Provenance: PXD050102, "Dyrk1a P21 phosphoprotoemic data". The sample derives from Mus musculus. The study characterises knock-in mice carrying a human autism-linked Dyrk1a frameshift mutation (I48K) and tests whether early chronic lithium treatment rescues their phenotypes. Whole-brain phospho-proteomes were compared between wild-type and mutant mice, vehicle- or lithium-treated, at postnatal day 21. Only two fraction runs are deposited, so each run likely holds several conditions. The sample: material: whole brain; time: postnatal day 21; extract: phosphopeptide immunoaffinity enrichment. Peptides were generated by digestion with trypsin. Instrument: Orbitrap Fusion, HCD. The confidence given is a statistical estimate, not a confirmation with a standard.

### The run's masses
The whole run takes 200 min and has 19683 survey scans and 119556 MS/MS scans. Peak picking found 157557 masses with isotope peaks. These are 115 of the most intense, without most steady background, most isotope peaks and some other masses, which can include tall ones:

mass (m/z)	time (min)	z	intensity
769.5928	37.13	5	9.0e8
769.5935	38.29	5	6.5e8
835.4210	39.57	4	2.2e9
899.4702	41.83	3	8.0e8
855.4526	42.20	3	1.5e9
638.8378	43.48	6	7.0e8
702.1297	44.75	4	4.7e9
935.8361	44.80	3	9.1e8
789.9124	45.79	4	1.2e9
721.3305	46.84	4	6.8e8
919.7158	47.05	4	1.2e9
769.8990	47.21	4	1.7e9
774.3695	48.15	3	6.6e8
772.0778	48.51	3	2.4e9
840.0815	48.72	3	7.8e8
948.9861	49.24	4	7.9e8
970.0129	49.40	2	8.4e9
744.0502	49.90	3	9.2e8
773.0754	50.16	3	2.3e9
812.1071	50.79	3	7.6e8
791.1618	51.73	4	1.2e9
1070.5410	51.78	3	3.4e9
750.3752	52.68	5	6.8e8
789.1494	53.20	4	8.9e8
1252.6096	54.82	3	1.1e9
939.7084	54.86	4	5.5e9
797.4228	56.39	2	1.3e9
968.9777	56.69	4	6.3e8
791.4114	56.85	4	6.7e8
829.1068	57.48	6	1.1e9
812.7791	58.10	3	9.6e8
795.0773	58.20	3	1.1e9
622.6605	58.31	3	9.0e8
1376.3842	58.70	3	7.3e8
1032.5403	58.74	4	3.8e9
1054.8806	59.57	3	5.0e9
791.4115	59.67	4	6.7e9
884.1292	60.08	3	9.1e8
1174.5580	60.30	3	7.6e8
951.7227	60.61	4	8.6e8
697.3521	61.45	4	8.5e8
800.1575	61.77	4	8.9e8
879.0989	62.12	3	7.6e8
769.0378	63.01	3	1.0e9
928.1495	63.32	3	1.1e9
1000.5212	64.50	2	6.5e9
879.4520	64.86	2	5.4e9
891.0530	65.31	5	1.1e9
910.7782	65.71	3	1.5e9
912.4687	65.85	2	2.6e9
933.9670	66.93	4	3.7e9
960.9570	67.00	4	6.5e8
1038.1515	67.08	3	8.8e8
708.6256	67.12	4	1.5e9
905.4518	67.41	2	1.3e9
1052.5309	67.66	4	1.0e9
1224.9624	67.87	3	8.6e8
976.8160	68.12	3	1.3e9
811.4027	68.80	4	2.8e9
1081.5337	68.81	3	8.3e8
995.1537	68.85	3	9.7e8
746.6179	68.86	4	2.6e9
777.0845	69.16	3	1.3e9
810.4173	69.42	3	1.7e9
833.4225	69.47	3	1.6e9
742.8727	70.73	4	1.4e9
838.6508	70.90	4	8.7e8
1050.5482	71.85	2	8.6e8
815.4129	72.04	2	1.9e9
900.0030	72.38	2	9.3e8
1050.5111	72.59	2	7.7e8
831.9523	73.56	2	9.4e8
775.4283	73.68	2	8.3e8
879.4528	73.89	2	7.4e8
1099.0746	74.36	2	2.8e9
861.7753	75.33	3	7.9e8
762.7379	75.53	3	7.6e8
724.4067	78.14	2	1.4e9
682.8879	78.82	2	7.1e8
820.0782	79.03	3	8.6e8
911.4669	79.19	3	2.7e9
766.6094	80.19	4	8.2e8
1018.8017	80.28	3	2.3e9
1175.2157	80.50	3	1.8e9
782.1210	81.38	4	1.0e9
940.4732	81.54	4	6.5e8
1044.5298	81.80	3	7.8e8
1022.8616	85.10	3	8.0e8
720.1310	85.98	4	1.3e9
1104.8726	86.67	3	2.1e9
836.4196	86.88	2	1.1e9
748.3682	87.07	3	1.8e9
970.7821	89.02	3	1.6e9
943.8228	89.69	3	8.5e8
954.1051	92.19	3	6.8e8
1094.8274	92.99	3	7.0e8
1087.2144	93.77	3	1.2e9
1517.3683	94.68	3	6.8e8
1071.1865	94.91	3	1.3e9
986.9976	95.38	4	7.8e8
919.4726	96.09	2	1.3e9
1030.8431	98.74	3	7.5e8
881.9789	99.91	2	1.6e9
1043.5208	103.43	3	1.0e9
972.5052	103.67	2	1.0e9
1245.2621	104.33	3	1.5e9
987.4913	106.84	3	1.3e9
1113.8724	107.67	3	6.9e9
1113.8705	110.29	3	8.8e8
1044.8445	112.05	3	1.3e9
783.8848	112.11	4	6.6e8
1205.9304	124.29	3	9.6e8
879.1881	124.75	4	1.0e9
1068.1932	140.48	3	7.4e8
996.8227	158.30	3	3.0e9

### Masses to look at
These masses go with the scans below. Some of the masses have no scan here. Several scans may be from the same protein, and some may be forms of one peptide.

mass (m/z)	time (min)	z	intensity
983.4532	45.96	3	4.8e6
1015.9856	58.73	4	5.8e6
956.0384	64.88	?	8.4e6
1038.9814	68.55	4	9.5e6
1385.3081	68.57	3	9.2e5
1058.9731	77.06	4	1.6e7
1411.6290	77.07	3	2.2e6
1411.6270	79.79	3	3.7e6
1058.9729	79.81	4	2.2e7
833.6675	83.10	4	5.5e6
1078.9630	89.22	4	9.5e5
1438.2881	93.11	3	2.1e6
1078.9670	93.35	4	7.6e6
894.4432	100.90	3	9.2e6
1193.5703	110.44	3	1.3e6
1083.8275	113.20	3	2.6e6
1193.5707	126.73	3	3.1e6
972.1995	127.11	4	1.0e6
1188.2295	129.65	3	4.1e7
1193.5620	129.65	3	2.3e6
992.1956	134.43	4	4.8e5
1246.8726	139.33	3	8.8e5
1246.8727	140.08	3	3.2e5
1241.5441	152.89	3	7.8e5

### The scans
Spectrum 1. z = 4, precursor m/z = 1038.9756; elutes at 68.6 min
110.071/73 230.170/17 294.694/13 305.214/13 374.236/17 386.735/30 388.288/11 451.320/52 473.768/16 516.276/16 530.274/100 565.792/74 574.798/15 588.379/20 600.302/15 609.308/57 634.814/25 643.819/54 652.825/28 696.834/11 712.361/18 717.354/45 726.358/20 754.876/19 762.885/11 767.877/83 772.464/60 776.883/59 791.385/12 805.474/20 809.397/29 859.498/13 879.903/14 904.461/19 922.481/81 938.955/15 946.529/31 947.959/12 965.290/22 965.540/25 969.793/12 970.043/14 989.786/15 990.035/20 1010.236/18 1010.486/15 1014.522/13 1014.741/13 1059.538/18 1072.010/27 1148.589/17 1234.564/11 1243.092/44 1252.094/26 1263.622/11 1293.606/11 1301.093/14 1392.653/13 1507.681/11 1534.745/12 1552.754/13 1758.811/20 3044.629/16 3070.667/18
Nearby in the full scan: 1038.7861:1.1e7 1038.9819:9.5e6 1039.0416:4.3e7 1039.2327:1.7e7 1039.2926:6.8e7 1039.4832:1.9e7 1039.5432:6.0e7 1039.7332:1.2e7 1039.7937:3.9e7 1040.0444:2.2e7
Ion assignments: 451.320 (y1+), 588.379 (y2+), 294.694 (y2++), 772.464 (y4+), 386.735 (y4++), 859.498 (y5+), 946.529 (y6+), 473.768 (y6++), 1148.589 (y8+), 574.798 (y8++), 1263.622 (y9+), 1392.653 (y10+), 696.834 (y10++), 1507.681 (y11+), 1301.093 (y22++), 809.397 (b6+), 922.481 (b7+), 1059.538 (b8+), 530.274 (b8++), 565.792 (b9++), 609.308 (b10++), 652.825 (b11++), 726.358 (b12++), 1552.754 (b13+), 776.883 (b13++), 1252.094 (y22-H3PO4++), 791.385 (b6-H2O+), 600.302 (b10-H2O++), 643.819 (b11-H2O++), 717.354 (b12-H2O++), 1534.745 (b13-H2O+), 767.877 (b13-H2O++), 938.955 (b17-H3PO4++), 110.071 (imm H), 305.214 (intact tag)
Rank 1: [TMTpro]-GEGSSSLHASSFTPGTS[Phospho]PTSVSSLDEDSDSSPSHK[TMTpro], 45% or [TMTpro]-GEGSSSLHASSFTPGTSPTS[Phospho]VSSLDEDSDSSPSHK[TMTpro], 15% or [TMTpro]-GEGSSSLHASSFTPGTSPTSVS[Phospho]SLDEDSDSSPSHK[TMTpro], 15% or [TMTpro]-GEGSSSLHASSFTPGTSPTSVSS[Phospho]LDEDSDSSPSHK[TMTpro], 10% or other, 15%
Too few site-determining ions to place the modification firmly.
Protein: Protein piccolo (Pclo, Q9QYX7)

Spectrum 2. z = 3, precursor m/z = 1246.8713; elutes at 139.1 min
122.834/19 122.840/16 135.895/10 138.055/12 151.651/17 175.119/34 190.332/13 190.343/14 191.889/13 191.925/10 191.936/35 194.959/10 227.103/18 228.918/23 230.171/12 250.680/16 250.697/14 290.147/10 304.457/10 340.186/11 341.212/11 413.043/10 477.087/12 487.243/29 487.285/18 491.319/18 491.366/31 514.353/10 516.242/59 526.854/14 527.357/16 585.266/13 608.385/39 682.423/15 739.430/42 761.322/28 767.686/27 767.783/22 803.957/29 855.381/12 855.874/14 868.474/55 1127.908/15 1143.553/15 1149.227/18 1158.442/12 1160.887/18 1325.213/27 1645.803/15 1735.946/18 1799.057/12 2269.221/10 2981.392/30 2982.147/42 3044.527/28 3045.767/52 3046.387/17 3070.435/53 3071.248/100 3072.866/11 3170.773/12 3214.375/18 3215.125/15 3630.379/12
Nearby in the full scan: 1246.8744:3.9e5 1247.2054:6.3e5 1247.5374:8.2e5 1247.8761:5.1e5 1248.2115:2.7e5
Ion assignments: 175.119 (y1+), 290.147 (y2+), 516.242 (y4+), 526.854 (b4++), 608.385 (b5++), 739.430 (b7++), 803.957 (b8++), 1735.946 (b9+), 868.474 (b9++), 585.266 (y5-H3PO4+), 340.186 (internal PEL), 527.357 (b4++ M+1)
Rank 1: [TMTpro]-K[TMTpro]TTLYFDEEPELEM[Oxidation]ES[Phospho]LT[Phospho]DS[Phospho]PEDR, 80% or other, 20%
Protein: Protein piccolo (Pclo, Q9QYX7), if the peptide is right

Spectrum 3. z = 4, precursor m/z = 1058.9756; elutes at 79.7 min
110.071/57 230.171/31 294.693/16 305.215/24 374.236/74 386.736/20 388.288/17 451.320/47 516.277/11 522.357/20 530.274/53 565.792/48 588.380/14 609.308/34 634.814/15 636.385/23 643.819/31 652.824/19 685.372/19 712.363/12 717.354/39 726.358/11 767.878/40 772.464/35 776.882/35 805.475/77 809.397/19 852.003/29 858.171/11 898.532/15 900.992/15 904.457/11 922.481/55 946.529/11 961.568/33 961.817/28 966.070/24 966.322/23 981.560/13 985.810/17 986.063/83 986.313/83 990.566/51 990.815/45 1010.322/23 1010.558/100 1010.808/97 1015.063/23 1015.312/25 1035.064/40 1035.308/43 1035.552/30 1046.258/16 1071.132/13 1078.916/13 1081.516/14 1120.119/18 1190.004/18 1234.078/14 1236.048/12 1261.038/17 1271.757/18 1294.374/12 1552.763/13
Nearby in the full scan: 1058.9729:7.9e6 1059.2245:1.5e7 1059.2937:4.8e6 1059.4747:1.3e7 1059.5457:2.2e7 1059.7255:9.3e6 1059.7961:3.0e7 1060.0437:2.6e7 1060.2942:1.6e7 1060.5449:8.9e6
Ion assignments: 451.320 (y1+), 588.380 (y2+), 294.693 (y2++), 772.464 (y4+), 386.736 (y4++), 946.529 (y6+), 809.397 (b6+), 922.481 (b7+), 530.274 (b8++), 565.792 (b9++), 609.308 (b10++), 652.824 (b11++), 726.358 (b12++), 1552.763 (b13+), 776.882 (b13++), 643.819 (b11-H2O++), 717.354 (b12-H2O++), 767.878 (b13-H2O++), 1081.516 (b20-H3PO4++), 110.071 (imm H), 305.215 (intact tag)
Rank 1: [TMTpro]-GEGSSSLHASSFTPGTS[Phospho]PTSVSSLDEDS[Phospho]DSSPSHK[TMTpro], 15% or [TMTpro]-GEGSSSLHASSFTPGTS[Phospho]PTSVSS[Phospho]LDEDSDSSPSHK[TMTpro], 10% or [TMTpro]-GEGSSSLHASSFTPGTS[Phospho]PTSVS[Phospho]SLDEDSDSSPSHK[TMTpro], 10% or [TMTpro]-GEGSSSLHASSFTPGT[Phospho]S[Phospho]PTSVSSLDEDSDSSPSHK[TMTpro], 5% or other, 60%
Too few site-determining ions to place the modification firmly.
Protein: Protein piccolo (Pclo, Q9QYX7), if the peptide is right

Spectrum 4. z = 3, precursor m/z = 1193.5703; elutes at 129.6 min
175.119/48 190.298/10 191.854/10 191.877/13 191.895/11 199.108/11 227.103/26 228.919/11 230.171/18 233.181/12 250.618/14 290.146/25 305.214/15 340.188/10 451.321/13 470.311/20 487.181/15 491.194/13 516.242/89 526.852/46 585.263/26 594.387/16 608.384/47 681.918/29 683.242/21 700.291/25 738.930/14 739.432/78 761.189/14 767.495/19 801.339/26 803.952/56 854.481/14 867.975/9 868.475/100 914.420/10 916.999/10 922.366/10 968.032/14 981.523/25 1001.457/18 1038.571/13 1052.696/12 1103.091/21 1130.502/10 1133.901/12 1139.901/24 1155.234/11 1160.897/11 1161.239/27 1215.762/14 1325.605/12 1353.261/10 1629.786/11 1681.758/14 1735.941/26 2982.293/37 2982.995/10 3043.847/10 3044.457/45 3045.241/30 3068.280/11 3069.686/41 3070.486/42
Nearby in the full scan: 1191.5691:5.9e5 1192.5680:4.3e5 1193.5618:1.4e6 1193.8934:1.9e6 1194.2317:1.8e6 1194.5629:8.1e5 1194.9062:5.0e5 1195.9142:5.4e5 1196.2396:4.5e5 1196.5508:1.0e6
Ion assignments: 175.119 (y1+), 290.146 (y2+), 516.242 (y4+), 683.242 (y5+), 922.366 (y15++), 470.311 (b3++), 1052.696 (b4+), 526.852 (b4++), 1215.762 (b5+), 608.384 (b5++), 681.918 (b6++), 739.432 (b7++), 803.952 (b8++), 1735.941 (b9+), 868.475 (b9++), 916.999 (b10++), 981.523 (b11++), 585.263 (y5-H3PO4+), 700.291 (y6-H3PO4+), 801.339 (y7-H3PO4+), 914.420 (y8-H3PO4+), 1001.457 (y9-H3PO4+), 1130.502 (y10-H3PO4+), 1160.897 (prec-H3PO4+++), 199.108 (internal EP-CO), 227.103 (internal EP), 340.188 (internal PEL), 305.214 (intact tag), 1161.239 (prec-H3PO4+++ M+1)
Rank 1: [TMTpro]-K[TMTpro]TTLYFDEEPELEM[Oxidation]ESLTDS[Phospho]PEDR, 99%
Protein: Protein piccolo (Pclo, Q9QYX7)

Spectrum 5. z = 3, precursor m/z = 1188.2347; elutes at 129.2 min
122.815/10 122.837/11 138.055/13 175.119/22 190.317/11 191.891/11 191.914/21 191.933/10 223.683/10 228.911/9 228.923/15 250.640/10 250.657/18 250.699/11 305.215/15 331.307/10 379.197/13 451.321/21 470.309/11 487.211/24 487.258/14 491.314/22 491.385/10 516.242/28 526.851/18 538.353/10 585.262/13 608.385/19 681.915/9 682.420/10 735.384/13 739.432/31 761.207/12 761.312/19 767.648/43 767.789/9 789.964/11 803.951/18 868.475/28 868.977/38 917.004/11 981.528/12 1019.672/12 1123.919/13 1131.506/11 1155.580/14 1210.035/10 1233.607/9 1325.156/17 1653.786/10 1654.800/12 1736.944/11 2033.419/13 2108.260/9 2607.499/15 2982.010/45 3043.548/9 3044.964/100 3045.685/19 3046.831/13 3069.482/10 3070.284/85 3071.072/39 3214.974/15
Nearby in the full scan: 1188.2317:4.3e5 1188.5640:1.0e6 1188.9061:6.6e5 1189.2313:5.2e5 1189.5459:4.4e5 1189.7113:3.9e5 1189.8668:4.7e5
Against scan 4, this peptide measures about 16.01 Da lighter. The peaks in common include scan 4's b6++, b7++, b8++, b9++, b10++, b11++, y1+ and y4+.
Ion assignments: 175.119 (y1+), 516.242 (y4+), 470.309 (b3++), 526.851 (b4++), 608.385 (b5++), 681.915 (b6++), 739.432 (b7++), 803.951 (b8++), 868.475 (b9++), 917.004 (b10++), 981.528 (b11++), 585.262 (y5-H3PO4+), 1155.580 (prec-H3PO4+++), 305.215 (intact tag), 682.420 (b6++ M+1), 868.977 (b9++ M+1)
Rank 1: [TMTpro]-K[TMTpro]TTLYFDEEPELEMESLTDS[Phospho]PEDR, 95%
Protein: Protein piccolo (Pclo, Q9QYX7)

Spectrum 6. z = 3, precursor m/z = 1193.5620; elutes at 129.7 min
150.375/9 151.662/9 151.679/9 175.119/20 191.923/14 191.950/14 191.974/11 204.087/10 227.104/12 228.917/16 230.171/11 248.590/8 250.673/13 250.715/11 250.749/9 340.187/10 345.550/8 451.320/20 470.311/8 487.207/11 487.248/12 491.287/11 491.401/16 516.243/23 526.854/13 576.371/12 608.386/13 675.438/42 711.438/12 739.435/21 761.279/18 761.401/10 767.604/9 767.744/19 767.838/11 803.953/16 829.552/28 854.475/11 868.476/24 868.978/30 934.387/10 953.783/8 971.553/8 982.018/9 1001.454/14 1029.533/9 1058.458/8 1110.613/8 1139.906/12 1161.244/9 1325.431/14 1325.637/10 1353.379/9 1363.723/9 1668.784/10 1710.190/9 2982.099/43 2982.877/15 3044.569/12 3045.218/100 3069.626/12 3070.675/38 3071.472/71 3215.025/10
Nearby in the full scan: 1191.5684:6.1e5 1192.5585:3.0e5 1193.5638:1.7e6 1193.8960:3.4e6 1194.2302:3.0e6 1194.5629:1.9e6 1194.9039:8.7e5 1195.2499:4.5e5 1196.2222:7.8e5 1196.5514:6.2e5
Same precursor as scan 4 and at about the same time. Recurring here: scan 4's b3++, b4++, b5++, b7++, b8++, b9++, y1+ and y4+.
Ion assignments: 175.119 (y1+), 516.243 (y4+), 470.311 (b3++), 526.854 (b4++), 608.386 (b5++), 739.435 (b7++), 803.953 (b8++), 868.476 (b9++), 1001.454 (y9-H3PO4+), 868.978 (b9++ M+1)
Rank 1: [TMTpro]-K[TMTpro]TTLYFDEEPELEM[Oxidation]ESLTDS[Phospho]PEDR, 65% or [TMTpro]-K[TMTpro]TTLYFDEEPELEM[Oxidation]ES[Phospho]LTDSPEDR, 15% or [TMTpro]-K[TMTpro]TTLYFDEEPELEM[Oxidation]ESLT[Phospho]DSPEDR, 5%
Too few site-determining ions to place the modification firmly.
Protein: Protein piccolo (Pclo, Q9QYX7)

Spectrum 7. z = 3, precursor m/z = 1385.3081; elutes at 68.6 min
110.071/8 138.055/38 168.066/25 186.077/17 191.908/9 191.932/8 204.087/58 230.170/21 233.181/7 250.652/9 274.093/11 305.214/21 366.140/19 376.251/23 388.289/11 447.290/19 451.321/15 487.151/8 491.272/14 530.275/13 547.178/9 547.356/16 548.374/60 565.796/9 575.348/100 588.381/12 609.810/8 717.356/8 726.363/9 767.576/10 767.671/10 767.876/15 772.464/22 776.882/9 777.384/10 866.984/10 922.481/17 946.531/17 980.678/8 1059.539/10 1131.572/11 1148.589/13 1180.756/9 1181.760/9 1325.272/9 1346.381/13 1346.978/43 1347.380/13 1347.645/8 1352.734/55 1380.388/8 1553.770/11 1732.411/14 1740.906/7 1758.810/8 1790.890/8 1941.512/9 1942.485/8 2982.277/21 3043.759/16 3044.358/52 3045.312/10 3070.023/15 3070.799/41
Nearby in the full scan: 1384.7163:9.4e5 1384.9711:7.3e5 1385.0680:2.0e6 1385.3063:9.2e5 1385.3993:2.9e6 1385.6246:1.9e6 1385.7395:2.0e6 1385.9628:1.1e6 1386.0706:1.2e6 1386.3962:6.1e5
Ion assignments: 451.321 (y1+), 588.381 (y2+), 772.464 (y4+), 946.531 (y6+), 1148.589 (y8+), 922.481 (b7+), 1059.539 (b8+), 530.275 (b8++), 565.796 (b9++), 726.363 (b12++), 776.882 (b13++), 1131.572 (y8-NH3+), 717.356 (b12-H2O++), 767.876 (b13-H2O++), 110.071 (imm H), 305.214 (intact tag), 777.384 (b13++ M+1)
Rank 1: [TMTpro]-GEGSSSLHASSFTPGTS[Phospho]PTSVSSLDEDSDSSPSHK[TMTpro] as its M+1 isotope, 20% or [TMTpro]-GEGSSSLHAS[Phospho]SFTPGTSPTSVSSLDEDSDSSPSHK[TMTpro] as its M+1 isotope, 15% or [TMTpro]-GEGSSSLHASSFT[Phospho]PGTSPTSVSSLDEDSDSSPSHK[TMTpro] as its M+1 isotope, 15% or [TMTpro]-GEGSSSLHASS[Phospho]FTPGTSPTSVSSLDEDSDSSPSHK[TMTpro] as its M+1 isotope, 10% or other, 40%
Too few site-determining ions to place the modification firmly.
Protein: Protein piccolo (Pclo, Q9QYX7), if the peptide is right

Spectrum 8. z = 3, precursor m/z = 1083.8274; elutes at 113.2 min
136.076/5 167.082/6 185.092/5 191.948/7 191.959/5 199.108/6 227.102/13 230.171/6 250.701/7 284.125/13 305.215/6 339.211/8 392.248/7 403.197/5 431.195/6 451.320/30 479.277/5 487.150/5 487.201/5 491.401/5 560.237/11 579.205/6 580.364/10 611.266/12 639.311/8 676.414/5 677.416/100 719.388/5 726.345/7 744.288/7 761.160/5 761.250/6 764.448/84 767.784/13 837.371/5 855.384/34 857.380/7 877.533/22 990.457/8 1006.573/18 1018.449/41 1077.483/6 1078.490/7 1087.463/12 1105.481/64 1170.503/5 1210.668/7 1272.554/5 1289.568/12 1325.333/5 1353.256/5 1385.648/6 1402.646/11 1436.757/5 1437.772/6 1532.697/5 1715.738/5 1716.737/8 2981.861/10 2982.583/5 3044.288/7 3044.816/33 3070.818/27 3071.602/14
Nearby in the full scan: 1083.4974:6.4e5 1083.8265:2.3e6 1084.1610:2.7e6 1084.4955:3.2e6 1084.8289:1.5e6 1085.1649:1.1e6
Ion assignments: 451.320 (y1+), 580.364 (y2+), 677.416 (y3+), 339.211 (y3++), 764.448 (y4+), 877.533 (y5+), 1006.573 (y6+), 1210.668 (y8+), 1436.757 (y10+), 392.248 (b1+), 479.277 (b2+), 639.311 (b3+), 726.345 (b4+), 855.384 (b5+), 1018.449 (b6+), 1105.481 (b7+), 1289.568 (b9+), 1402.646 (b10+), 837.371 (b5-H2O+), 1087.463 (b7-H2O+), 1715.738 (b13-H3PO4+), 990.457 (a6+), 1077.483 (a7+), 167.082 (internal SP-H2O), 185.092 (internal SP), 199.108 (internal PE-CO), 227.102 (internal PE), 284.125 (internal PEG), 431.195 (internal PEGF), 560.237 (internal PEGFE), 136.076 (imm Y), 305.215 (intact tag), 1078.490 (a7+ M+1), 1437.772 (y10+ M+1), 1716.737 (b13-H3PO4+ M+1)
Rank 1: [TMTpro]-SSC[Carbamidomethyl]SEYSPSIES[Phospho]DPEGFEISPEK[TMTpro], 99%
Protein: Protein piccolo (Pclo, Q9QYX7)

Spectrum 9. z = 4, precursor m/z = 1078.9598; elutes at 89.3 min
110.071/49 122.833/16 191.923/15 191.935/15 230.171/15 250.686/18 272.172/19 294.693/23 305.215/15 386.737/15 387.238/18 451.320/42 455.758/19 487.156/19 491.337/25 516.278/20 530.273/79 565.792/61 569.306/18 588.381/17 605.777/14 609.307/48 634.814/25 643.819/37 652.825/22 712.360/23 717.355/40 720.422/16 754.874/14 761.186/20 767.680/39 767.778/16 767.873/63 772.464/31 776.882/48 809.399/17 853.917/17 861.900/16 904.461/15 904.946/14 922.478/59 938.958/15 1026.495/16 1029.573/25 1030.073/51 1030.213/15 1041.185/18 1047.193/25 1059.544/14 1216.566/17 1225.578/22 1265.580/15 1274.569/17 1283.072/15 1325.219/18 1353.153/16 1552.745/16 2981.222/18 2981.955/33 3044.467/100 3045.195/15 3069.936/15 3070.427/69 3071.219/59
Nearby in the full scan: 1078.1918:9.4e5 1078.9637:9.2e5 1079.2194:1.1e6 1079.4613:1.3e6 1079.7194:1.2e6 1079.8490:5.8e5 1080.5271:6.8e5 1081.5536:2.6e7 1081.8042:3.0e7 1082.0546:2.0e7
Ion assignments: 451.320 (y1+), 588.381 (y2+), 294.693 (y2++), 772.464 (y4+), 386.737 (y4++), 1026.495 (y6+), 809.399 (b6+), 922.478 (b7+), 1059.544 (b8+), 530.273 (b8++), 565.792 (b9++), 609.307 (b10++), 652.825 (b11++), 1552.745 (b13+), 776.882 (b13++), 853.917 (b15++), 605.777 (y8-H3PO4++), 904.461 (b7-H2O+), 643.819 (b11-H2O++), 717.355 (b12-H2O++), 767.873 (b13-H2O++), 938.958 (b17-H3PO4++), 110.071 (imm H), 305.215 (intact tag)
Rank 1: [TMTpro]-GEGSSSLHASSFTPGTS[Phospho]PTSVSSLDEDS[Phospho]DS[Phospho]SPSHK[TMTpro], 55% or [TMTpro]-GEGSSSLHASSFTPGTSPTSVSS[Phospho]LDEDS[Phospho]DSS[Phospho]PSHK[TMTpro], 10% or [TMTpro]-GEGSSSLHASSFTPGT[Phospho]SPTSVSSLDEDS[Phospho]DS[Phospho]SPSHK[TMTpro], 5% or other, 30%
Too few site-determining ions to place the modification firmly.
Protein: Protein piccolo (Pclo, Q9QYX7), if the peptide is right

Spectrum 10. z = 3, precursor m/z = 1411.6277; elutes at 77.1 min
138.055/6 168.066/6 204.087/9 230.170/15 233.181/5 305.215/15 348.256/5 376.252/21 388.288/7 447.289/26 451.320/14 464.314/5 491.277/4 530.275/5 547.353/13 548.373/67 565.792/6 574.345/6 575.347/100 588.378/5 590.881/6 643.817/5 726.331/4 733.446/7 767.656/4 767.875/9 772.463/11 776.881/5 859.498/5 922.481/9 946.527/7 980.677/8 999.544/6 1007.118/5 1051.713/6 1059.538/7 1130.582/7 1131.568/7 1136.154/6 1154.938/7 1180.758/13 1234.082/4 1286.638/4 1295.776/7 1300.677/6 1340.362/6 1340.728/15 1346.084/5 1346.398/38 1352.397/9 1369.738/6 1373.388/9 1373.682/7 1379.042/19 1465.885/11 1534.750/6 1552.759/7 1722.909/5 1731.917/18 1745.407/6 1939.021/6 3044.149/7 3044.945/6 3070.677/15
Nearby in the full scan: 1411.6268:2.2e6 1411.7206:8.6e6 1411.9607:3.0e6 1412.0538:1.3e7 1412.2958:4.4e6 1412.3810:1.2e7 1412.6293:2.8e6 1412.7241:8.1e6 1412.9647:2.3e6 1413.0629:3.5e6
Ion assignments: 451.320 (y1+), 588.378 (y2+), 772.463 (y4+), 859.498 (y5+), 946.527 (y6+), 491.277 (b2+), 922.481 (b7+), 1059.538 (b8+), 530.275 (b8++), 1130.582 (b9+), 565.792 (b9++), 1552.759 (b13+), 776.881 (b13++), 1286.638 (b11-H2O+), 643.817 (b11-H2O++), 1534.750 (b13-H2O+), 767.875 (b13-H2O++), 305.215 (intact tag)
Rank 1: [TMTpro]-GEGSSSLHASSFTPGTS[Phospho]PTSVSSLDEDS[Phospho]DSSPSHK[TMTpro], 5% or [TMTpro]-GEGSSSLHASSFTPGTS[Phospho]PTS[Phospho]VSSLDEDSDSSPSHK[TMTpro], 5% or [TMTpro]-GEGSSSLHASSFTPGTS[Phospho]PTSVS[Phospho]SLDEDSDSSPSHK[TMTpro], 5% or [TMTpro]-GEGSSSLHASSFTPGTS[Phospho]PTSVSS[Phospho]LDEDSDSSPSHK[TMTpro], 5% or other, 80%
Too few site-determining ions to place the modification firmly.
Protein: Protein piccolo (Pclo, Q9QYX7), if the peptide is right

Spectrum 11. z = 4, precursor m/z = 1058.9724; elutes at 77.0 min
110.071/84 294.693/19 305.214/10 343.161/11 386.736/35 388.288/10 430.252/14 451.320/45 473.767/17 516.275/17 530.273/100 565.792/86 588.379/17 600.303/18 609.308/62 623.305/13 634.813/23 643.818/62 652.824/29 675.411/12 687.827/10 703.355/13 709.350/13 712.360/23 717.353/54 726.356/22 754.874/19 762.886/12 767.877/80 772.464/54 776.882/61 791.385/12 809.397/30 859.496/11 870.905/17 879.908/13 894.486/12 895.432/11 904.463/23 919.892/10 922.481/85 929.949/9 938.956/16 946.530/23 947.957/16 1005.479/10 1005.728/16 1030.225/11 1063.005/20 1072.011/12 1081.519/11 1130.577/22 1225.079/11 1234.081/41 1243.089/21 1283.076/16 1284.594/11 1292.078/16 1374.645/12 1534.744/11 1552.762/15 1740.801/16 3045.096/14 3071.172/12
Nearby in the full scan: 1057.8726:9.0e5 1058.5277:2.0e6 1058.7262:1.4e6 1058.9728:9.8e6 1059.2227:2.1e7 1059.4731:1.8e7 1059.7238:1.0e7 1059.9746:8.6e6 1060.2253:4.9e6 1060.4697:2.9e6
Ion assignments: 451.320 (y1+), 588.379 (y2+), 294.693 (y2++), 675.411 (y3+), 772.464 (y4+), 386.736 (y4++), 859.496 (y5+), 430.252 (y5++), 946.530 (y6+), 473.767 (y6++), 809.397 (b6+), 922.481 (b7+), 530.273 (b8++), 1130.577 (b9+), 565.792 (b9++), 609.308 (b10++), 652.824 (b11++), 726.356 (b12++), 1552.762 (b13+), 776.882 (b13++), 623.305 (y9-H3PO4++), 1374.645 (y10-H3PO4+), 687.827 (y10-H3PO4++), 1292.078 (y22-H3PO4++), 791.385 (b6-H2O+), 904.463 (b7-H2O+), 600.303 (b10-H2O++), 643.818 (b11-H2O++), 717.353 (b12-H2O++), 1534.744 (b13-H2O+), 767.877 (b13-H2O++), 895.432 (b16-H2O++), 938.956 (b17-H3PO4++), 1081.519 (b20-H3PO4++), 894.486 (a7+), 110.071 (imm H), 305.214 (intact tag)
Rank 1: [TMTpro]-GEGSSSLHASSFTPGTS[Phospho]PTSVSSLDEDS[Phospho]DSSPSHK[TMTpro], 50% or [TMTpro]-GEGSSSLHASSFTPGT[Phospho]SPTSVSSLDEDS[Phospho]DSSPSHK[TMTpro], 25% or [TMTpro]-GEGSSSLHASSFTPGTSPTS[Phospho]VSSLDEDS[Phospho]DSSPSHK[TMTpro], 10% or [TMTpro]-GEGSSSLHASSFTPGTSPT[Phospho]SVSSLDEDS[Phospho]DSSPSHK[TMTpro], 5%
Too few site-determining ions to place the modification firmly.
Protein: Protein piccolo (Pclo, Q9QYX7)

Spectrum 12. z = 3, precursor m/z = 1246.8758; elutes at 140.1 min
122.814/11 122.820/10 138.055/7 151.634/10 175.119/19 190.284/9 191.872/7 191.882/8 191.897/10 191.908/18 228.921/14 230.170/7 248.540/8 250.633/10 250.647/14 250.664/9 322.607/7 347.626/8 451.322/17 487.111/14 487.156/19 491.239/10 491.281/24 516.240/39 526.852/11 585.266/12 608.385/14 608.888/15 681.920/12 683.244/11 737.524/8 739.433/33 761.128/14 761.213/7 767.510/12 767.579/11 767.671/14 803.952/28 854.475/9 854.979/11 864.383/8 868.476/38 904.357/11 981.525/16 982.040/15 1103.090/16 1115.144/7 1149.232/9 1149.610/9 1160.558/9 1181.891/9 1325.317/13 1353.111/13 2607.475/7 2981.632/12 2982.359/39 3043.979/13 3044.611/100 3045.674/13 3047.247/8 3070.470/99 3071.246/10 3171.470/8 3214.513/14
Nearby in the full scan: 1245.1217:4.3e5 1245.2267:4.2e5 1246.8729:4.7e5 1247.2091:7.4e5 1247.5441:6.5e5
Compared with scan 4, the neutral mass is about 159.92 Da heavier. The peaks in common include scan 4's b6++, b7++, b8++, b9++, b11++, y1+, y4+ and y5+.
Ion assignments: 175.119 (y1+), 516.240 (y4+), 683.244 (y5+), 737.524 (b1+), 526.852 (b4++), 608.385 (b5++), 681.920 (b6++), 739.433 (b7++), 803.952 (b8++), 868.476 (b9++), 981.525 (b11++), 585.266 (y5-H3PO4+), 608.888 (b5++ M+1)
Rank 1: [TMTpro]-K[TMTpro]TTLYFDEEPELEM[Oxidation]ES[Phospho]LT[Phospho]DS[Phospho]PEDR, 85% or other, 15%
Protein: Protein piccolo (Pclo, Q9QYX7)

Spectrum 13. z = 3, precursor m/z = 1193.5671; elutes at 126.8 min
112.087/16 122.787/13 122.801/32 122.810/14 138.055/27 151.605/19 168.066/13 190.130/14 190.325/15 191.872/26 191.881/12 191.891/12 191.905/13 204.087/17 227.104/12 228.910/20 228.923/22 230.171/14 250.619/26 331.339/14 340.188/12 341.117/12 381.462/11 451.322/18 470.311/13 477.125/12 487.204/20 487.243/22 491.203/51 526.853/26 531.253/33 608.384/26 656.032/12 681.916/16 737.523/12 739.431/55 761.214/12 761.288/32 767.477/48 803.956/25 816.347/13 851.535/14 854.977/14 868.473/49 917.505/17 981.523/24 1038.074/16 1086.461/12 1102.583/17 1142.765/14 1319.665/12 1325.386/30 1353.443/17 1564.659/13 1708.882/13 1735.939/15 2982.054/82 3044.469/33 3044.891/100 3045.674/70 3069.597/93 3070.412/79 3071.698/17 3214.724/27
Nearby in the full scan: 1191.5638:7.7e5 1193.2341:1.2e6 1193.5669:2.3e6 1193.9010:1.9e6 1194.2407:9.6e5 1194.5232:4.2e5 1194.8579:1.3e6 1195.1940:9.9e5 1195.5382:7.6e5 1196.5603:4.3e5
Ion assignments: 737.523 (b1+), 470.311 (b3++), 526.853 (b4++), 608.384 (b5++), 681.916 (b6++), 739.431 (b7++), 803.956 (b8++), 1735.939 (b9+), 868.473 (b9++), 981.523 (b11++), 1038.074 (b12++), 1102.583 (b13++), 112.087 (imm R-NH3)
Rank 1: [TMTpro]-K[TMTpro]TTLYFDEEPELEM[Oxidation]ESLTDS[Phospho]PEDR, 50% or [TMTpro]-K[TMTpro]TTLYFDEEPELEM[Oxidation]ES[Phospho]LTDSPEDR, 30% or [TMTpro]-K[TMTpro]TTLYFDEEPELEM[Oxidation]ESLT[Phospho]DSPEDR, 10%
Too few site-determining ions to place the modification firmly.
Protein: Protein piccolo (Pclo, Q9QYX7)

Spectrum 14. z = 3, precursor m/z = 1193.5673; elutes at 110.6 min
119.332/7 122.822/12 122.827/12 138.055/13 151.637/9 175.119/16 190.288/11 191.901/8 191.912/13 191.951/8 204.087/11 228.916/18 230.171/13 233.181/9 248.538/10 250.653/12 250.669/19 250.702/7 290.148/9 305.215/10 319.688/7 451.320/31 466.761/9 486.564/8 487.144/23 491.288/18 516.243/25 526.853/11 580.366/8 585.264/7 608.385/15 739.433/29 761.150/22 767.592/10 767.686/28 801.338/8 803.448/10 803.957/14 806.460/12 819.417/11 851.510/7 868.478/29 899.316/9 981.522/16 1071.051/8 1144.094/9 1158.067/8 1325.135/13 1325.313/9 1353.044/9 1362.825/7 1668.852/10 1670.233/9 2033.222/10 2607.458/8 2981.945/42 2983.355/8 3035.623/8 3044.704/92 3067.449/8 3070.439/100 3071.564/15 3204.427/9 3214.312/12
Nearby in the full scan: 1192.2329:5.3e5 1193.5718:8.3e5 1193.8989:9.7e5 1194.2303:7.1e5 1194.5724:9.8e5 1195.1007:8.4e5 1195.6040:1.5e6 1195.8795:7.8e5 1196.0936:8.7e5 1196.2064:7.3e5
The same precursor as scan 4, but 19 min earlier. Shared peaks include that scan's b5++, b7++, b8++, b9++, b11++, y1+, y2+ and y4+.
Ion assignments: 175.119 (y1+), 290.148 (y2+), 516.243 (y4+), 899.316 (y7+), 526.853 (b4++), 608.385 (b5++), 1362.825 (b6+), 739.433 (b7++), 803.957 (b8++), 868.478 (b9++), 981.522 (b11++), 585.264 (y5-H3PO4+), 801.338 (y7-H3PO4+), 305.215 (intact tag)
Rank 1: [TMTpro]-K[TMTpro]TTLYFDEEPELEM[Oxidation]ESLTDS[Phospho]PEDR, 98%
Protein: Protein piccolo (Pclo, Q9QYX7)

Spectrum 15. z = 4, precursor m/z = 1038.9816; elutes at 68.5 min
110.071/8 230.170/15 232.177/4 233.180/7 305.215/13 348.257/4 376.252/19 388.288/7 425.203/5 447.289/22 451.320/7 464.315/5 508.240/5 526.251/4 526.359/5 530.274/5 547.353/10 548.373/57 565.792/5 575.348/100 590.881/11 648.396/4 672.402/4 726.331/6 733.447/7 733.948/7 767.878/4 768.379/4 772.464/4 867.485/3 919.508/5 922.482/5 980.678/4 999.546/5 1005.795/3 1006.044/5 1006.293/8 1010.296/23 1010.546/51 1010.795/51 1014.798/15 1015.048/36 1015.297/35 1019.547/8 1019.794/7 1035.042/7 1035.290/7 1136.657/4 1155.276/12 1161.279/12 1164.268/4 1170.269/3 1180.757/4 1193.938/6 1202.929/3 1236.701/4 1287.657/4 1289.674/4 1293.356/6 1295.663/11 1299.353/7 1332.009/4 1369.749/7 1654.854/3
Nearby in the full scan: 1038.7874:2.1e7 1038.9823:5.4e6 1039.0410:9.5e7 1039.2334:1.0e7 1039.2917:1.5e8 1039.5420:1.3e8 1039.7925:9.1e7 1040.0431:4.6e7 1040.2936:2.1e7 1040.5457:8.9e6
Ion assignments: 451.320 (y1+), 772.464 (y4+), 922.482 (b7+), 530.274 (b8++), 565.792 (b9++), 767.878 (b13-H3PO4++), 110.071 (imm H), 305.215 (intact tag), 768.379 (b13-H3PO4++ M+1)
Rank 1: [TMTpro]-GEGSSSLHASSFT[Phospho]PGTSPTSVSSLDEDSDSSPSHK[TMTpro], 20% or [TMTpro]-GEGSSSLHASS[Phospho]FTPGTSPTSVSSLDEDSDSSPSHK[TMTpro], 10% or [TMTpro]-GEGSSSLHAS[Phospho]SFTPGTSPTSVSSLDEDSDSSPSHK[TMTpro], 10% or other, 60%
Too few site-determining ions to place the modification firmly.
Protein: Protein piccolo (Pclo, Q9QYX7), if the peptide is right

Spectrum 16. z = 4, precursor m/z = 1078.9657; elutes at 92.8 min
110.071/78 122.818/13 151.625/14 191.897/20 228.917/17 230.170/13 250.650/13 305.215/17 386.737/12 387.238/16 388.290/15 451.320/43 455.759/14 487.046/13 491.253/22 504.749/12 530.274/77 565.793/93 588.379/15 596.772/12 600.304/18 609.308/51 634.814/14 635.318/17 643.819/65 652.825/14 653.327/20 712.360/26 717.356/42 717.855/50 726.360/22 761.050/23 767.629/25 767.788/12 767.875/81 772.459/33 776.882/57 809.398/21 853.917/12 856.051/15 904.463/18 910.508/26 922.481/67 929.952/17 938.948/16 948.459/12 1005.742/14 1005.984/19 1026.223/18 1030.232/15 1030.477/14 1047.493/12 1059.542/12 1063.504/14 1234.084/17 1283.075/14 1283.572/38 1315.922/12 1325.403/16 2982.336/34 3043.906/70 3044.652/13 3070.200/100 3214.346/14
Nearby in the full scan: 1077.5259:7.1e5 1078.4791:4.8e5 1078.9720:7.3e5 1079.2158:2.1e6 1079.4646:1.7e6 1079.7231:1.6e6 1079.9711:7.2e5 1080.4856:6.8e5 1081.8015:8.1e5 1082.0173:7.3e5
Ion assignments: 451.320 (y1+), 588.379 (y2+), 772.459 (y4+), 386.737 (y4++), 809.398 (b6+), 922.481 (b7+), 1059.542 (b8+), 530.274 (b8++), 565.793 (b9++), 609.308 (b10++), 652.825 (b11++), 726.360 (b12++), 776.882 (b13++), 853.917 (b15++), 904.463 (b7-H2O+), 600.304 (b10-H2O++), 643.819 (b11-H2O++), 717.356 (b12-H2O++), 767.875 (b13-H2O++), 938.948 (b17-H3PO4++), 110.071 (imm H), 305.215 (intact tag), 653.327 (b11++ M+1), 717.855 (b12-H2O++ M+1)
Rank 1: [TMTpro]-GEGSSSLHASSFTPGTS[Phospho]PTS[Phospho]VS[Phospho]SLDEDSDSSPSHK[TMTpro], 30% or [TMTpro]-GEGSSSLHASSFTPGTS[Phospho]PT[Phospho]SVS[Phospho]SLDEDSDSSPSHK[TMTpro], 15% or [TMTpro]-GEGSSSLHASSFTPGTS[Phospho]PT[Phospho]S[Phospho]VSSLDEDSDSSPSHK[TMTpro], 15% or other, 40%
Too few site-determining ions to place the modification firmly.
Protein: Protein piccolo (Pclo, Q9QYX7), if the peptide is right

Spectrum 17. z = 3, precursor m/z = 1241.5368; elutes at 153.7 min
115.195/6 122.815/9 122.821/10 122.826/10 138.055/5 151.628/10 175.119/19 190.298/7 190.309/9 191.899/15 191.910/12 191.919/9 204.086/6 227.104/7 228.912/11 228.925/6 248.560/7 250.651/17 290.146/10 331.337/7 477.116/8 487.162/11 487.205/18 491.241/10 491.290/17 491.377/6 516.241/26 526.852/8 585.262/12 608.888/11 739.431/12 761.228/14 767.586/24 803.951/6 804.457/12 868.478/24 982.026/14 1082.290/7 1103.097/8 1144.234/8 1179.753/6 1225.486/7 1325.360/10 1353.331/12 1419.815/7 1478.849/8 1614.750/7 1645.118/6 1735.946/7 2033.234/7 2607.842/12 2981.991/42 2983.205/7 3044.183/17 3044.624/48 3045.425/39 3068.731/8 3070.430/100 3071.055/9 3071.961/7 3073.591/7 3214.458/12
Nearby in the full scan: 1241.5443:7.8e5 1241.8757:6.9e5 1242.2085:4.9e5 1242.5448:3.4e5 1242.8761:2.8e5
Relative to scan 5, this peptide measures about 159.91 Da heavier. Recurring here: that scan's b4++, b7++, b8++, b9++, y1+ and y4+.
Ion assignments: 175.119 (y1+), 290.146 (y2+), 516.241 (y4+), 526.852 (b4++), 739.431 (b7++), 803.951 (b8++), 1735.946 (b9+), 868.478 (b9++), 585.262 (y5-H3PO4+), 804.457 (b8++ M+1)
Rank 1: [TMTpro]-K[TMTpro]TTLYFDEEPELEMES[Phospho]LT[Phospho]DS[Phospho]PEDR, 80% or other, 20%
Protein: Protein piccolo (Pclo, Q9QYX7), if the peptide is right

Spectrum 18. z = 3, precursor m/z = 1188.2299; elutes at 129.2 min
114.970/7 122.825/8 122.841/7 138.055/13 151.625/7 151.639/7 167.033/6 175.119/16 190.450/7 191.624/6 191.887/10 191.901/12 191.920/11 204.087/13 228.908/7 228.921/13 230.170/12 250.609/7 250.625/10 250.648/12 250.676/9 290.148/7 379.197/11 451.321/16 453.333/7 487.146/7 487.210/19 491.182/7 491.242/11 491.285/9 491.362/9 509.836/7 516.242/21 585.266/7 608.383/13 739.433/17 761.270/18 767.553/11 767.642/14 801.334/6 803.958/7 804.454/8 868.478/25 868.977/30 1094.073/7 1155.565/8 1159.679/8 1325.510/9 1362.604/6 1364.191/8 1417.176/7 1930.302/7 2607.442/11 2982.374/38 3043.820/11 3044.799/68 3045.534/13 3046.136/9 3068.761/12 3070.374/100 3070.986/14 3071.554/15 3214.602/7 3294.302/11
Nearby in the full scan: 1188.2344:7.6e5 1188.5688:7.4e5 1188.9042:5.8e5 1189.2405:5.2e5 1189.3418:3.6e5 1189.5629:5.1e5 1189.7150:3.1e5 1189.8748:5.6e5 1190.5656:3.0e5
The same precursor as scan 5 and at about the same time. Shared peaks include that scan's b5++, b7++, b8++, b9++, y1+ and y4+.
Ion assignments: 175.119 (y1+), 290.148 (y2+), 516.242 (y4+), 801.334 (y13++), 608.383 (b5++), 739.433 (b7++), 803.958 (b8++), 868.478 (b9++), 585.266 (y5-H3PO4+), 1094.073 (b13-NH3++), 1155.565 (prec-H3PO4+++), 804.454 (b8++ M+1), 868.977 (b9++ M+1)
Rank 1: [TMTpro]-K[TMTpro]TTLYFDEEPELEMESLTDS[Phospho]PEDR, 85% or [TMTpro]-K[TMTpro]TTLYFDEEPELEMES[Phospho]LTDSPEDR, 5%
Too few site-determining ions to place the modification firmly.
Protein: Protein piccolo (Pclo, Q9QYX7)

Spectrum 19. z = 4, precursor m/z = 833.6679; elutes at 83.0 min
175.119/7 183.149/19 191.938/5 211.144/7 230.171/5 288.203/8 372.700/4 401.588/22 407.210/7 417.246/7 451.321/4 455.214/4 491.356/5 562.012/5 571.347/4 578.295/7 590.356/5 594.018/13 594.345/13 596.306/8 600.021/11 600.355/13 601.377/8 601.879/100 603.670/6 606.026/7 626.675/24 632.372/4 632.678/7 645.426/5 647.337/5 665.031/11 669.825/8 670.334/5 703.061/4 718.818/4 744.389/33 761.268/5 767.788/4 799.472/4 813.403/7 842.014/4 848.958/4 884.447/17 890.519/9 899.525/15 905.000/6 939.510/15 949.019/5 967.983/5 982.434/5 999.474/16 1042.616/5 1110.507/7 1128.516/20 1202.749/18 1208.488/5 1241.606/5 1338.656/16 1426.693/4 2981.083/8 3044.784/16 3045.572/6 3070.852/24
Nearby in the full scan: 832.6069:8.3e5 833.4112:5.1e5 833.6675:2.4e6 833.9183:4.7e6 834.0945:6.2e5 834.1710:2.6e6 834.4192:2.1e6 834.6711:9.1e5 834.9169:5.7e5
Ion assignments: 175.119 (y1+), 288.203 (y2+), 417.246 (y3+), 647.337 (y5+), 744.389 (y6+), 372.700 (y6++), 982.434 (y8+), 718.818 (y12++), 590.356 (b2+), 905.000 (b10++), 603.670 (b10+++), 632.678 (b11+++), 665.031 (b12+++), 813.403 (y7-H3PO4+), 407.210 (y7-H3PO4++), 884.447 (y8-H3PO4+), 999.474 (y9-H3PO4+), 1128.516 (y10-H3PO4+), 1208.488 (y10-H2O+), 1241.606 (y11-H3PO4+), 1338.656 (y12-H3PO4+), 669.825 (y12-H3PO4++), 1202.749 (b5-H3PO4+), 601.879 (b5-H3PO4++), 799.472 (b9-H3PO4++), 899.525 (b11-H3PO4++), 939.510 (b11-H2O++), 183.149 (internal PI-CO), 211.144 (internal PI), 455.214 (internal PIED), 596.306 (internal PPSNLS)
Rank 1: [TMTpro]-ERPK[TMTpro]T[Phospho]PPSNLSPIEDAS[Phospho]PTEELR, 98%
Protein: Protein piccolo (Pclo, Q9QYX7)

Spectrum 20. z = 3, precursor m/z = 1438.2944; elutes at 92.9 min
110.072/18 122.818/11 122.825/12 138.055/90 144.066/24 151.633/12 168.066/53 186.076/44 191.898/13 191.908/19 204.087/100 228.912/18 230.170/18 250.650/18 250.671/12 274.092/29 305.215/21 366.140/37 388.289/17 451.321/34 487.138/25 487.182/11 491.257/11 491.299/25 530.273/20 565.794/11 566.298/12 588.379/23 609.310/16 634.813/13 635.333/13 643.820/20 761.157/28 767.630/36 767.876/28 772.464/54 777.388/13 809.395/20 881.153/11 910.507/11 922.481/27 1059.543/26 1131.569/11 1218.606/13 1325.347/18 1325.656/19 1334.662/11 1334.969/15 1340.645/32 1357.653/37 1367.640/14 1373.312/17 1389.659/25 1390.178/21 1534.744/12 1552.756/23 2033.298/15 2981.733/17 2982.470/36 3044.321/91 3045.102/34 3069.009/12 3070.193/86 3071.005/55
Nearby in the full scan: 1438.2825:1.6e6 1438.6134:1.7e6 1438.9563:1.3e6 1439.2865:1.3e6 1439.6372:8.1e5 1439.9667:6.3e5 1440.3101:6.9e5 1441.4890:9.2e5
Ion assignments: 451.321 (y1+), 588.379 (y2+), 772.464 (y4+), 635.333 (b4+), 809.395 (b6+), 922.481 (b7+), 1059.543 (b8+), 530.273 (b8++), 565.794 (b9++), 609.310 (b10++), 643.820 (b11-H3PO4++), 1534.744 (b13-H3PO4+), 767.876 (b13-H3PO4++), 110.072 (imm H), 305.215 (intact tag), 566.298 (b9++ M+1)
Rank 1: [TMTpro]-GEGSSSLHASS[Phospho]FTPGTS[Phospho]PTSVSSLDEDSDSS[Phospho]PSHK[TMTpro], 20% or [TMTpro]-GEGSSSLHASSFTPGTS[Phospho]PTSVSSLDEDSDS[Phospho]S[Phospho]PSHK[TMTpro], 10% or [TMTpro]-GEGSSSLHASSFTPGTS[Phospho]PTSVSSLDEDS[Phospho]DSS[Phospho]PSHK[TMTpro], 10% or [TMTpro]-GEGSSSLHASSFT[Phospho]PGTS[Phospho]PTSVSSLDEDSDSS[Phospho]PSHK[TMTpro], 5% or other, 55%
Too few site-determining ions to place the modification firmly.
Protein: Protein piccolo (Pclo, Q9QYX7), if the peptide is right

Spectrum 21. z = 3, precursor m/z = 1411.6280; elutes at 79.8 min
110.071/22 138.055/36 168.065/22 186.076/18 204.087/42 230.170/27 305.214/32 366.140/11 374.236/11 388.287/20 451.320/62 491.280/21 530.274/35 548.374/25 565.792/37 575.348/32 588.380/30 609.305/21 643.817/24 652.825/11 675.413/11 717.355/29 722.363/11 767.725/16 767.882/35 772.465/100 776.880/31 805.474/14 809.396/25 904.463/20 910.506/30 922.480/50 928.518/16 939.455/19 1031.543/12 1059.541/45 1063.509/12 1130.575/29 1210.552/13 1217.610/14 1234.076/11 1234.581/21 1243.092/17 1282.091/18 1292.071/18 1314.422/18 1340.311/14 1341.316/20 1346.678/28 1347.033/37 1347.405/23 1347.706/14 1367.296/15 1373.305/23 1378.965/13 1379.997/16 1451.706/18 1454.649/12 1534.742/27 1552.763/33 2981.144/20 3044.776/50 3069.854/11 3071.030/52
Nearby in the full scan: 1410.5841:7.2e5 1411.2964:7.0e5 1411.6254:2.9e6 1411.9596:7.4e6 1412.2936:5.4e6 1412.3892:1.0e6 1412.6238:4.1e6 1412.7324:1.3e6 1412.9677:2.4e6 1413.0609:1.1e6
Ion assignments: 451.320 (y1+), 588.380 (y2+), 675.413 (y3+), 772.465 (y4+), 939.455 (y5+), 491.280 (b2+), 722.363 (b5+), 809.396 (b6+), 922.480 (b7+), 1059.541 (b8+), 530.274 (b8++), 1130.575 (b9+), 565.792 (b9++), 1217.610 (b10+), 609.305 (b10++), 652.825 (b11++), 1451.706 (b12+), 1552.763 (b13+), 776.880 (b13++), 928.518 (y6-H3PO4+), 1210.552 (y8-H3PO4+), 1292.071 (y22-H3PO4++), 904.463 (b7-H2O+), 643.817 (b11-H2O++), 717.355 (b12-H2O++), 1534.742 (b13-H2O+), 767.882 (b13-H2O++), 1031.543 (a8+), 1378.965 (prec-H3PO4+++), 110.071 (imm H), 305.214 (intact tag)
Rank 1: [TMTpro]-GEGSSSLHASSFTPGTSPTSVSSLDEDS[Phospho]DSS[Phospho]PSHK[TMTpro], 65% or [TMTpro]-GEGSSSLHASSFTPGTS[Phospho]PTSVSSLDEDSDSS[Phospho]PSHK[TMTpro], 10% or [TMTpro]-GEGSSSLHASSFTPGTSPTSVSSLDEDS[Phospho]DS[Phospho]SPSHK[TMTpro], 5% or other, 20%
Too few site-determining ions to place the modification firmly.
Protein: Protein piccolo (Pclo, Q9QYX7), if the peptide is right

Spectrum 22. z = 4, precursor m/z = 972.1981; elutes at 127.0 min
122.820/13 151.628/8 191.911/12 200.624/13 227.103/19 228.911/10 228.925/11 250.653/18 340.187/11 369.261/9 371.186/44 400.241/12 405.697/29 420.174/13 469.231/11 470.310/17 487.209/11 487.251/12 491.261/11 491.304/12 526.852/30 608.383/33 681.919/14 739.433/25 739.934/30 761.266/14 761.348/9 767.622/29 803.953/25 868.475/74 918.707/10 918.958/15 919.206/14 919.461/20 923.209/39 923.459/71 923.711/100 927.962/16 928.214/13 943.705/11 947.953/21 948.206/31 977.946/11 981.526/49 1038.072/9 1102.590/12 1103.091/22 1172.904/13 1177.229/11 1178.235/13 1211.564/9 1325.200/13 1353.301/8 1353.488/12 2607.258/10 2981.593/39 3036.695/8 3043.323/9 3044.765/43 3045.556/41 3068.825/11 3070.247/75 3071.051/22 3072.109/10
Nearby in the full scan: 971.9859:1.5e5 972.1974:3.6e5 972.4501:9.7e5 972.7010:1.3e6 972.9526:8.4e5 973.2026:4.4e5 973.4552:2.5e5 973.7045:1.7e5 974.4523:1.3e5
Against scan 5, this peptide measures about 323.08 Da heavier. Shared peaks include scan 5's b3++, b4++, b5++, b6++, b7++, b8++, b9++ and b11++.
Ion assignments: 420.174 (y6++), 369.261 (b1++), 470.310 (b3++), 526.852 (b4++), 608.383 (b5++), 681.919 (b6++), 739.433 (b7++), 803.953 (b8++), 868.475 (b9++), 981.526 (b11++), 1038.072 (b12++), 1102.590 (b13++), 400.241 (y3-H3PO4+), 200.624 (y3-H3PO4++), 371.186 (y6-H3PO4++), 340.187 (internal PEL), 469.231 (internal EPEL), 739.934 (b7++ M+1), 1103.091 (b13++ M+1)
Rank 1: [TMTpro]-K[TMTpro]TTLYFDEEPELEMESLTDS[Phospho]PEDRS[Phospho]R, 85% or [TMTpro]-K[TMTpro]TTLYFDEEPELEMES[Phospho]LTDSPEDRS[Phospho]R, 10% or [TMTpro]-K[TMTpro]TTLYFDEEPELEMESLT[Phospho]DSPEDRS[Phospho]R, 5%
Too few site-determining ions to place the modification firmly.
Protein: Protein piccolo (Pclo, Q9QYX7)

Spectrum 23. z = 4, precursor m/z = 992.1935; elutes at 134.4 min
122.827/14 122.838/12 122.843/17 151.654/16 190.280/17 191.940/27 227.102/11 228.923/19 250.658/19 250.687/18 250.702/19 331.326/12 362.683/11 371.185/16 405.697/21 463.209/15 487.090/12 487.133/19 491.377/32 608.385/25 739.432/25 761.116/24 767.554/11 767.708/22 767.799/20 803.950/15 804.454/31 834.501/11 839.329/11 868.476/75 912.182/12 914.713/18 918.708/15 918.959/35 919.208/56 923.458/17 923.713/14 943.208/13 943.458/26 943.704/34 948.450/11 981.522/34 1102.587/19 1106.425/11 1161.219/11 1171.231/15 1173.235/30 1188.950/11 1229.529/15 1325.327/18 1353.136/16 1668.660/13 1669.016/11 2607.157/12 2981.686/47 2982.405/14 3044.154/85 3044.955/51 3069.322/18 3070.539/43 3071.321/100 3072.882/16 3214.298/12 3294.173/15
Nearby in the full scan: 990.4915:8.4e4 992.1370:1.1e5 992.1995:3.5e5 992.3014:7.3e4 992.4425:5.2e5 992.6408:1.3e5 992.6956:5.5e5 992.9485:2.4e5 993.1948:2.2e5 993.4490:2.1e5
Ion assignments: 608.385 (b5++), 739.432 (b7++), 803.950 (b8++), 868.476 (b9++), 981.522 (b11++), 1102.587 (b13++), 371.185 (y6-H3PO4++)
Rank 1: [TMTpro]-K[TMTpro]TTLYFDEEPELEMES[Phospho]LTDS[Phospho]PEDRS[Phospho]R, 30% or [TMTpro]-K[TMTpro]TTLYFDEEPELEMESLT[Phospho]DS[Phospho]PEDRS[Phospho]R, 20% or other, 50%
Too few site-determining ions to place the modification firmly.
Protein: Protein piccolo (Pclo, Q9QYX7), if the peptide is right

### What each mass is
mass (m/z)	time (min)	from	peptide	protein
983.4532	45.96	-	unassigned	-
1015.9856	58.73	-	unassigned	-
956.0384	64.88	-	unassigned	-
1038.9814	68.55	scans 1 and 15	[TMTpro]-GEGSSSLHASSFTPGTS[Phospho]PTSVSSLDEDSDSSPSHK[TMTpro] (site uncertain)	Pclo
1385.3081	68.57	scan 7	[TMTpro]-GEGSSSLHASSFTPGTS[Phospho]PTSVSSLDEDSDSSPSHK[TMTpro] as its M+1 isotope (only a guess)	Pclo, if the peptide is right
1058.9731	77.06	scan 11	[TMTpro]-GEGSSSLHASSFTPGTS[Phospho]PTSVSSLDEDS[Phospho]DSSPSHK[TMTpro] (site uncertain)	Pclo
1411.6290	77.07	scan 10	[TMTpro]-GEGSSSLHASSFTPGTS[Phospho]PTSVSSLDEDS[Phospho]DSSPSHK[TMTpro] (only a guess)	Pclo, if the peptide is right
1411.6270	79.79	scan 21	[TMTpro]-GEGSSSLHASSFTPGTSPTSVSSLDEDS[Phospho]DSS[Phospho]PSHK[TMTpro] (uncertain)	Pclo, if the peptide is right
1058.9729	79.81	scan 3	[TMTpro]-GEGSSSLHASSFTPGTS[Phospho]PTSVSSLDEDS[Phospho]DSSPSHK[TMTpro] (only a guess)	Pclo, if the peptide is right
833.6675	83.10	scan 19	[TMTpro]-ERPK[TMTpro]T[Phospho]PPSNLSPIEDAS[Phospho]PTEELR	Pclo
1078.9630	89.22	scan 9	[TMTpro]-GEGSSSLHASSFTPGTS[Phospho]PTSVSSLDEDS[Phospho]DS[Phospho]SPSHK[TMTpro] (uncertain)	Pclo, if the peptide is right
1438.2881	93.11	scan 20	[TMTpro]-GEGSSSLHASS[Phospho]FTPGTS[Phospho]PTSVSSLDEDSDSS[Phospho]PSHK[TMTpro] (only a guess)	Pclo, if the peptide is right
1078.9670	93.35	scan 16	[TMTpro]-GEGSSSLHASSFTPGTS[Phospho]PTS[Phospho]VS[Phospho]SLDEDSDSSPSHK[TMTpro] (only a guess)	Pclo, if the peptide is right
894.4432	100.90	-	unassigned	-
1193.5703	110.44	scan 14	[TMTpro]-K[TMTpro]TTLYFDEEPELEM[Oxidation]ESLTDS[Phospho]PEDR	Pclo
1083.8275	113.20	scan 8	[TMTpro]-SSC[Carbamidomethyl]SEYSPSIES[Phospho]DPEGFEISPEK[TMTpro]	Pclo
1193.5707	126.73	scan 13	[TMTpro]-K[TMTpro]TTLYFDEEPELEM[Oxidation]ESLTDS[Phospho]PEDR (site uncertain)	Pclo
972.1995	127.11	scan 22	[TMTpro]-K[TMTpro]TTLYFDEEPELEMESLTDS[Phospho]PEDRS[Phospho]R (site uncertain)	Pclo
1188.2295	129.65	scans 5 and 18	[TMTpro]-K[TMTpro]TTLYFDEEPELEMESLTDS[Phospho]PEDR	Pclo
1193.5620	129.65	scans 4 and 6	[TMTpro]-K[TMTpro]TTLYFDEEPELEM[Oxidation]ESLTDS[Phospho]PEDR	Pclo
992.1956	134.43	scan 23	[TMTpro]-K[TMTpro]TTLYFDEEPELEMES[Phospho]LTDS[Phospho]PEDRS[Phospho]R (only a guess)	Pclo, if the peptide is right
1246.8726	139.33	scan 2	[TMTpro]-K[TMTpro]TTLYFDEEPELEM[Oxidation]ES[Phospho]LT[Phospho]DS[Phospho]PEDR (uncertain)	Pclo, if the peptide is right
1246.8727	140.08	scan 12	[TMTpro]-K[TMTpro]TTLYFDEEPELEM[Oxidation]ES[Phospho]LT[Phospho]DS[Phospho]PEDR	Pclo
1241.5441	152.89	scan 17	[TMTpro]-K[TMTpro]TTLYFDEEPELEMES[Phospho]LT[Phospho]DS[Phospho]PEDR (uncertain)	Pclo, if the peptide is right

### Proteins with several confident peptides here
- Scans 1, 4, 5, 6, 8, 11, 12, 13, 14, 18, 19 and 22: 5 peptides of Protein piccolo (Pclo, Q9QYX7). These scans cover residues 1623-1683, 1756-1778 and 1789-1811 of its 5068 residues. Scans 2, 3, 7, 9, 10, 15, 16, 17, 20, 21 and 23 may belong here too.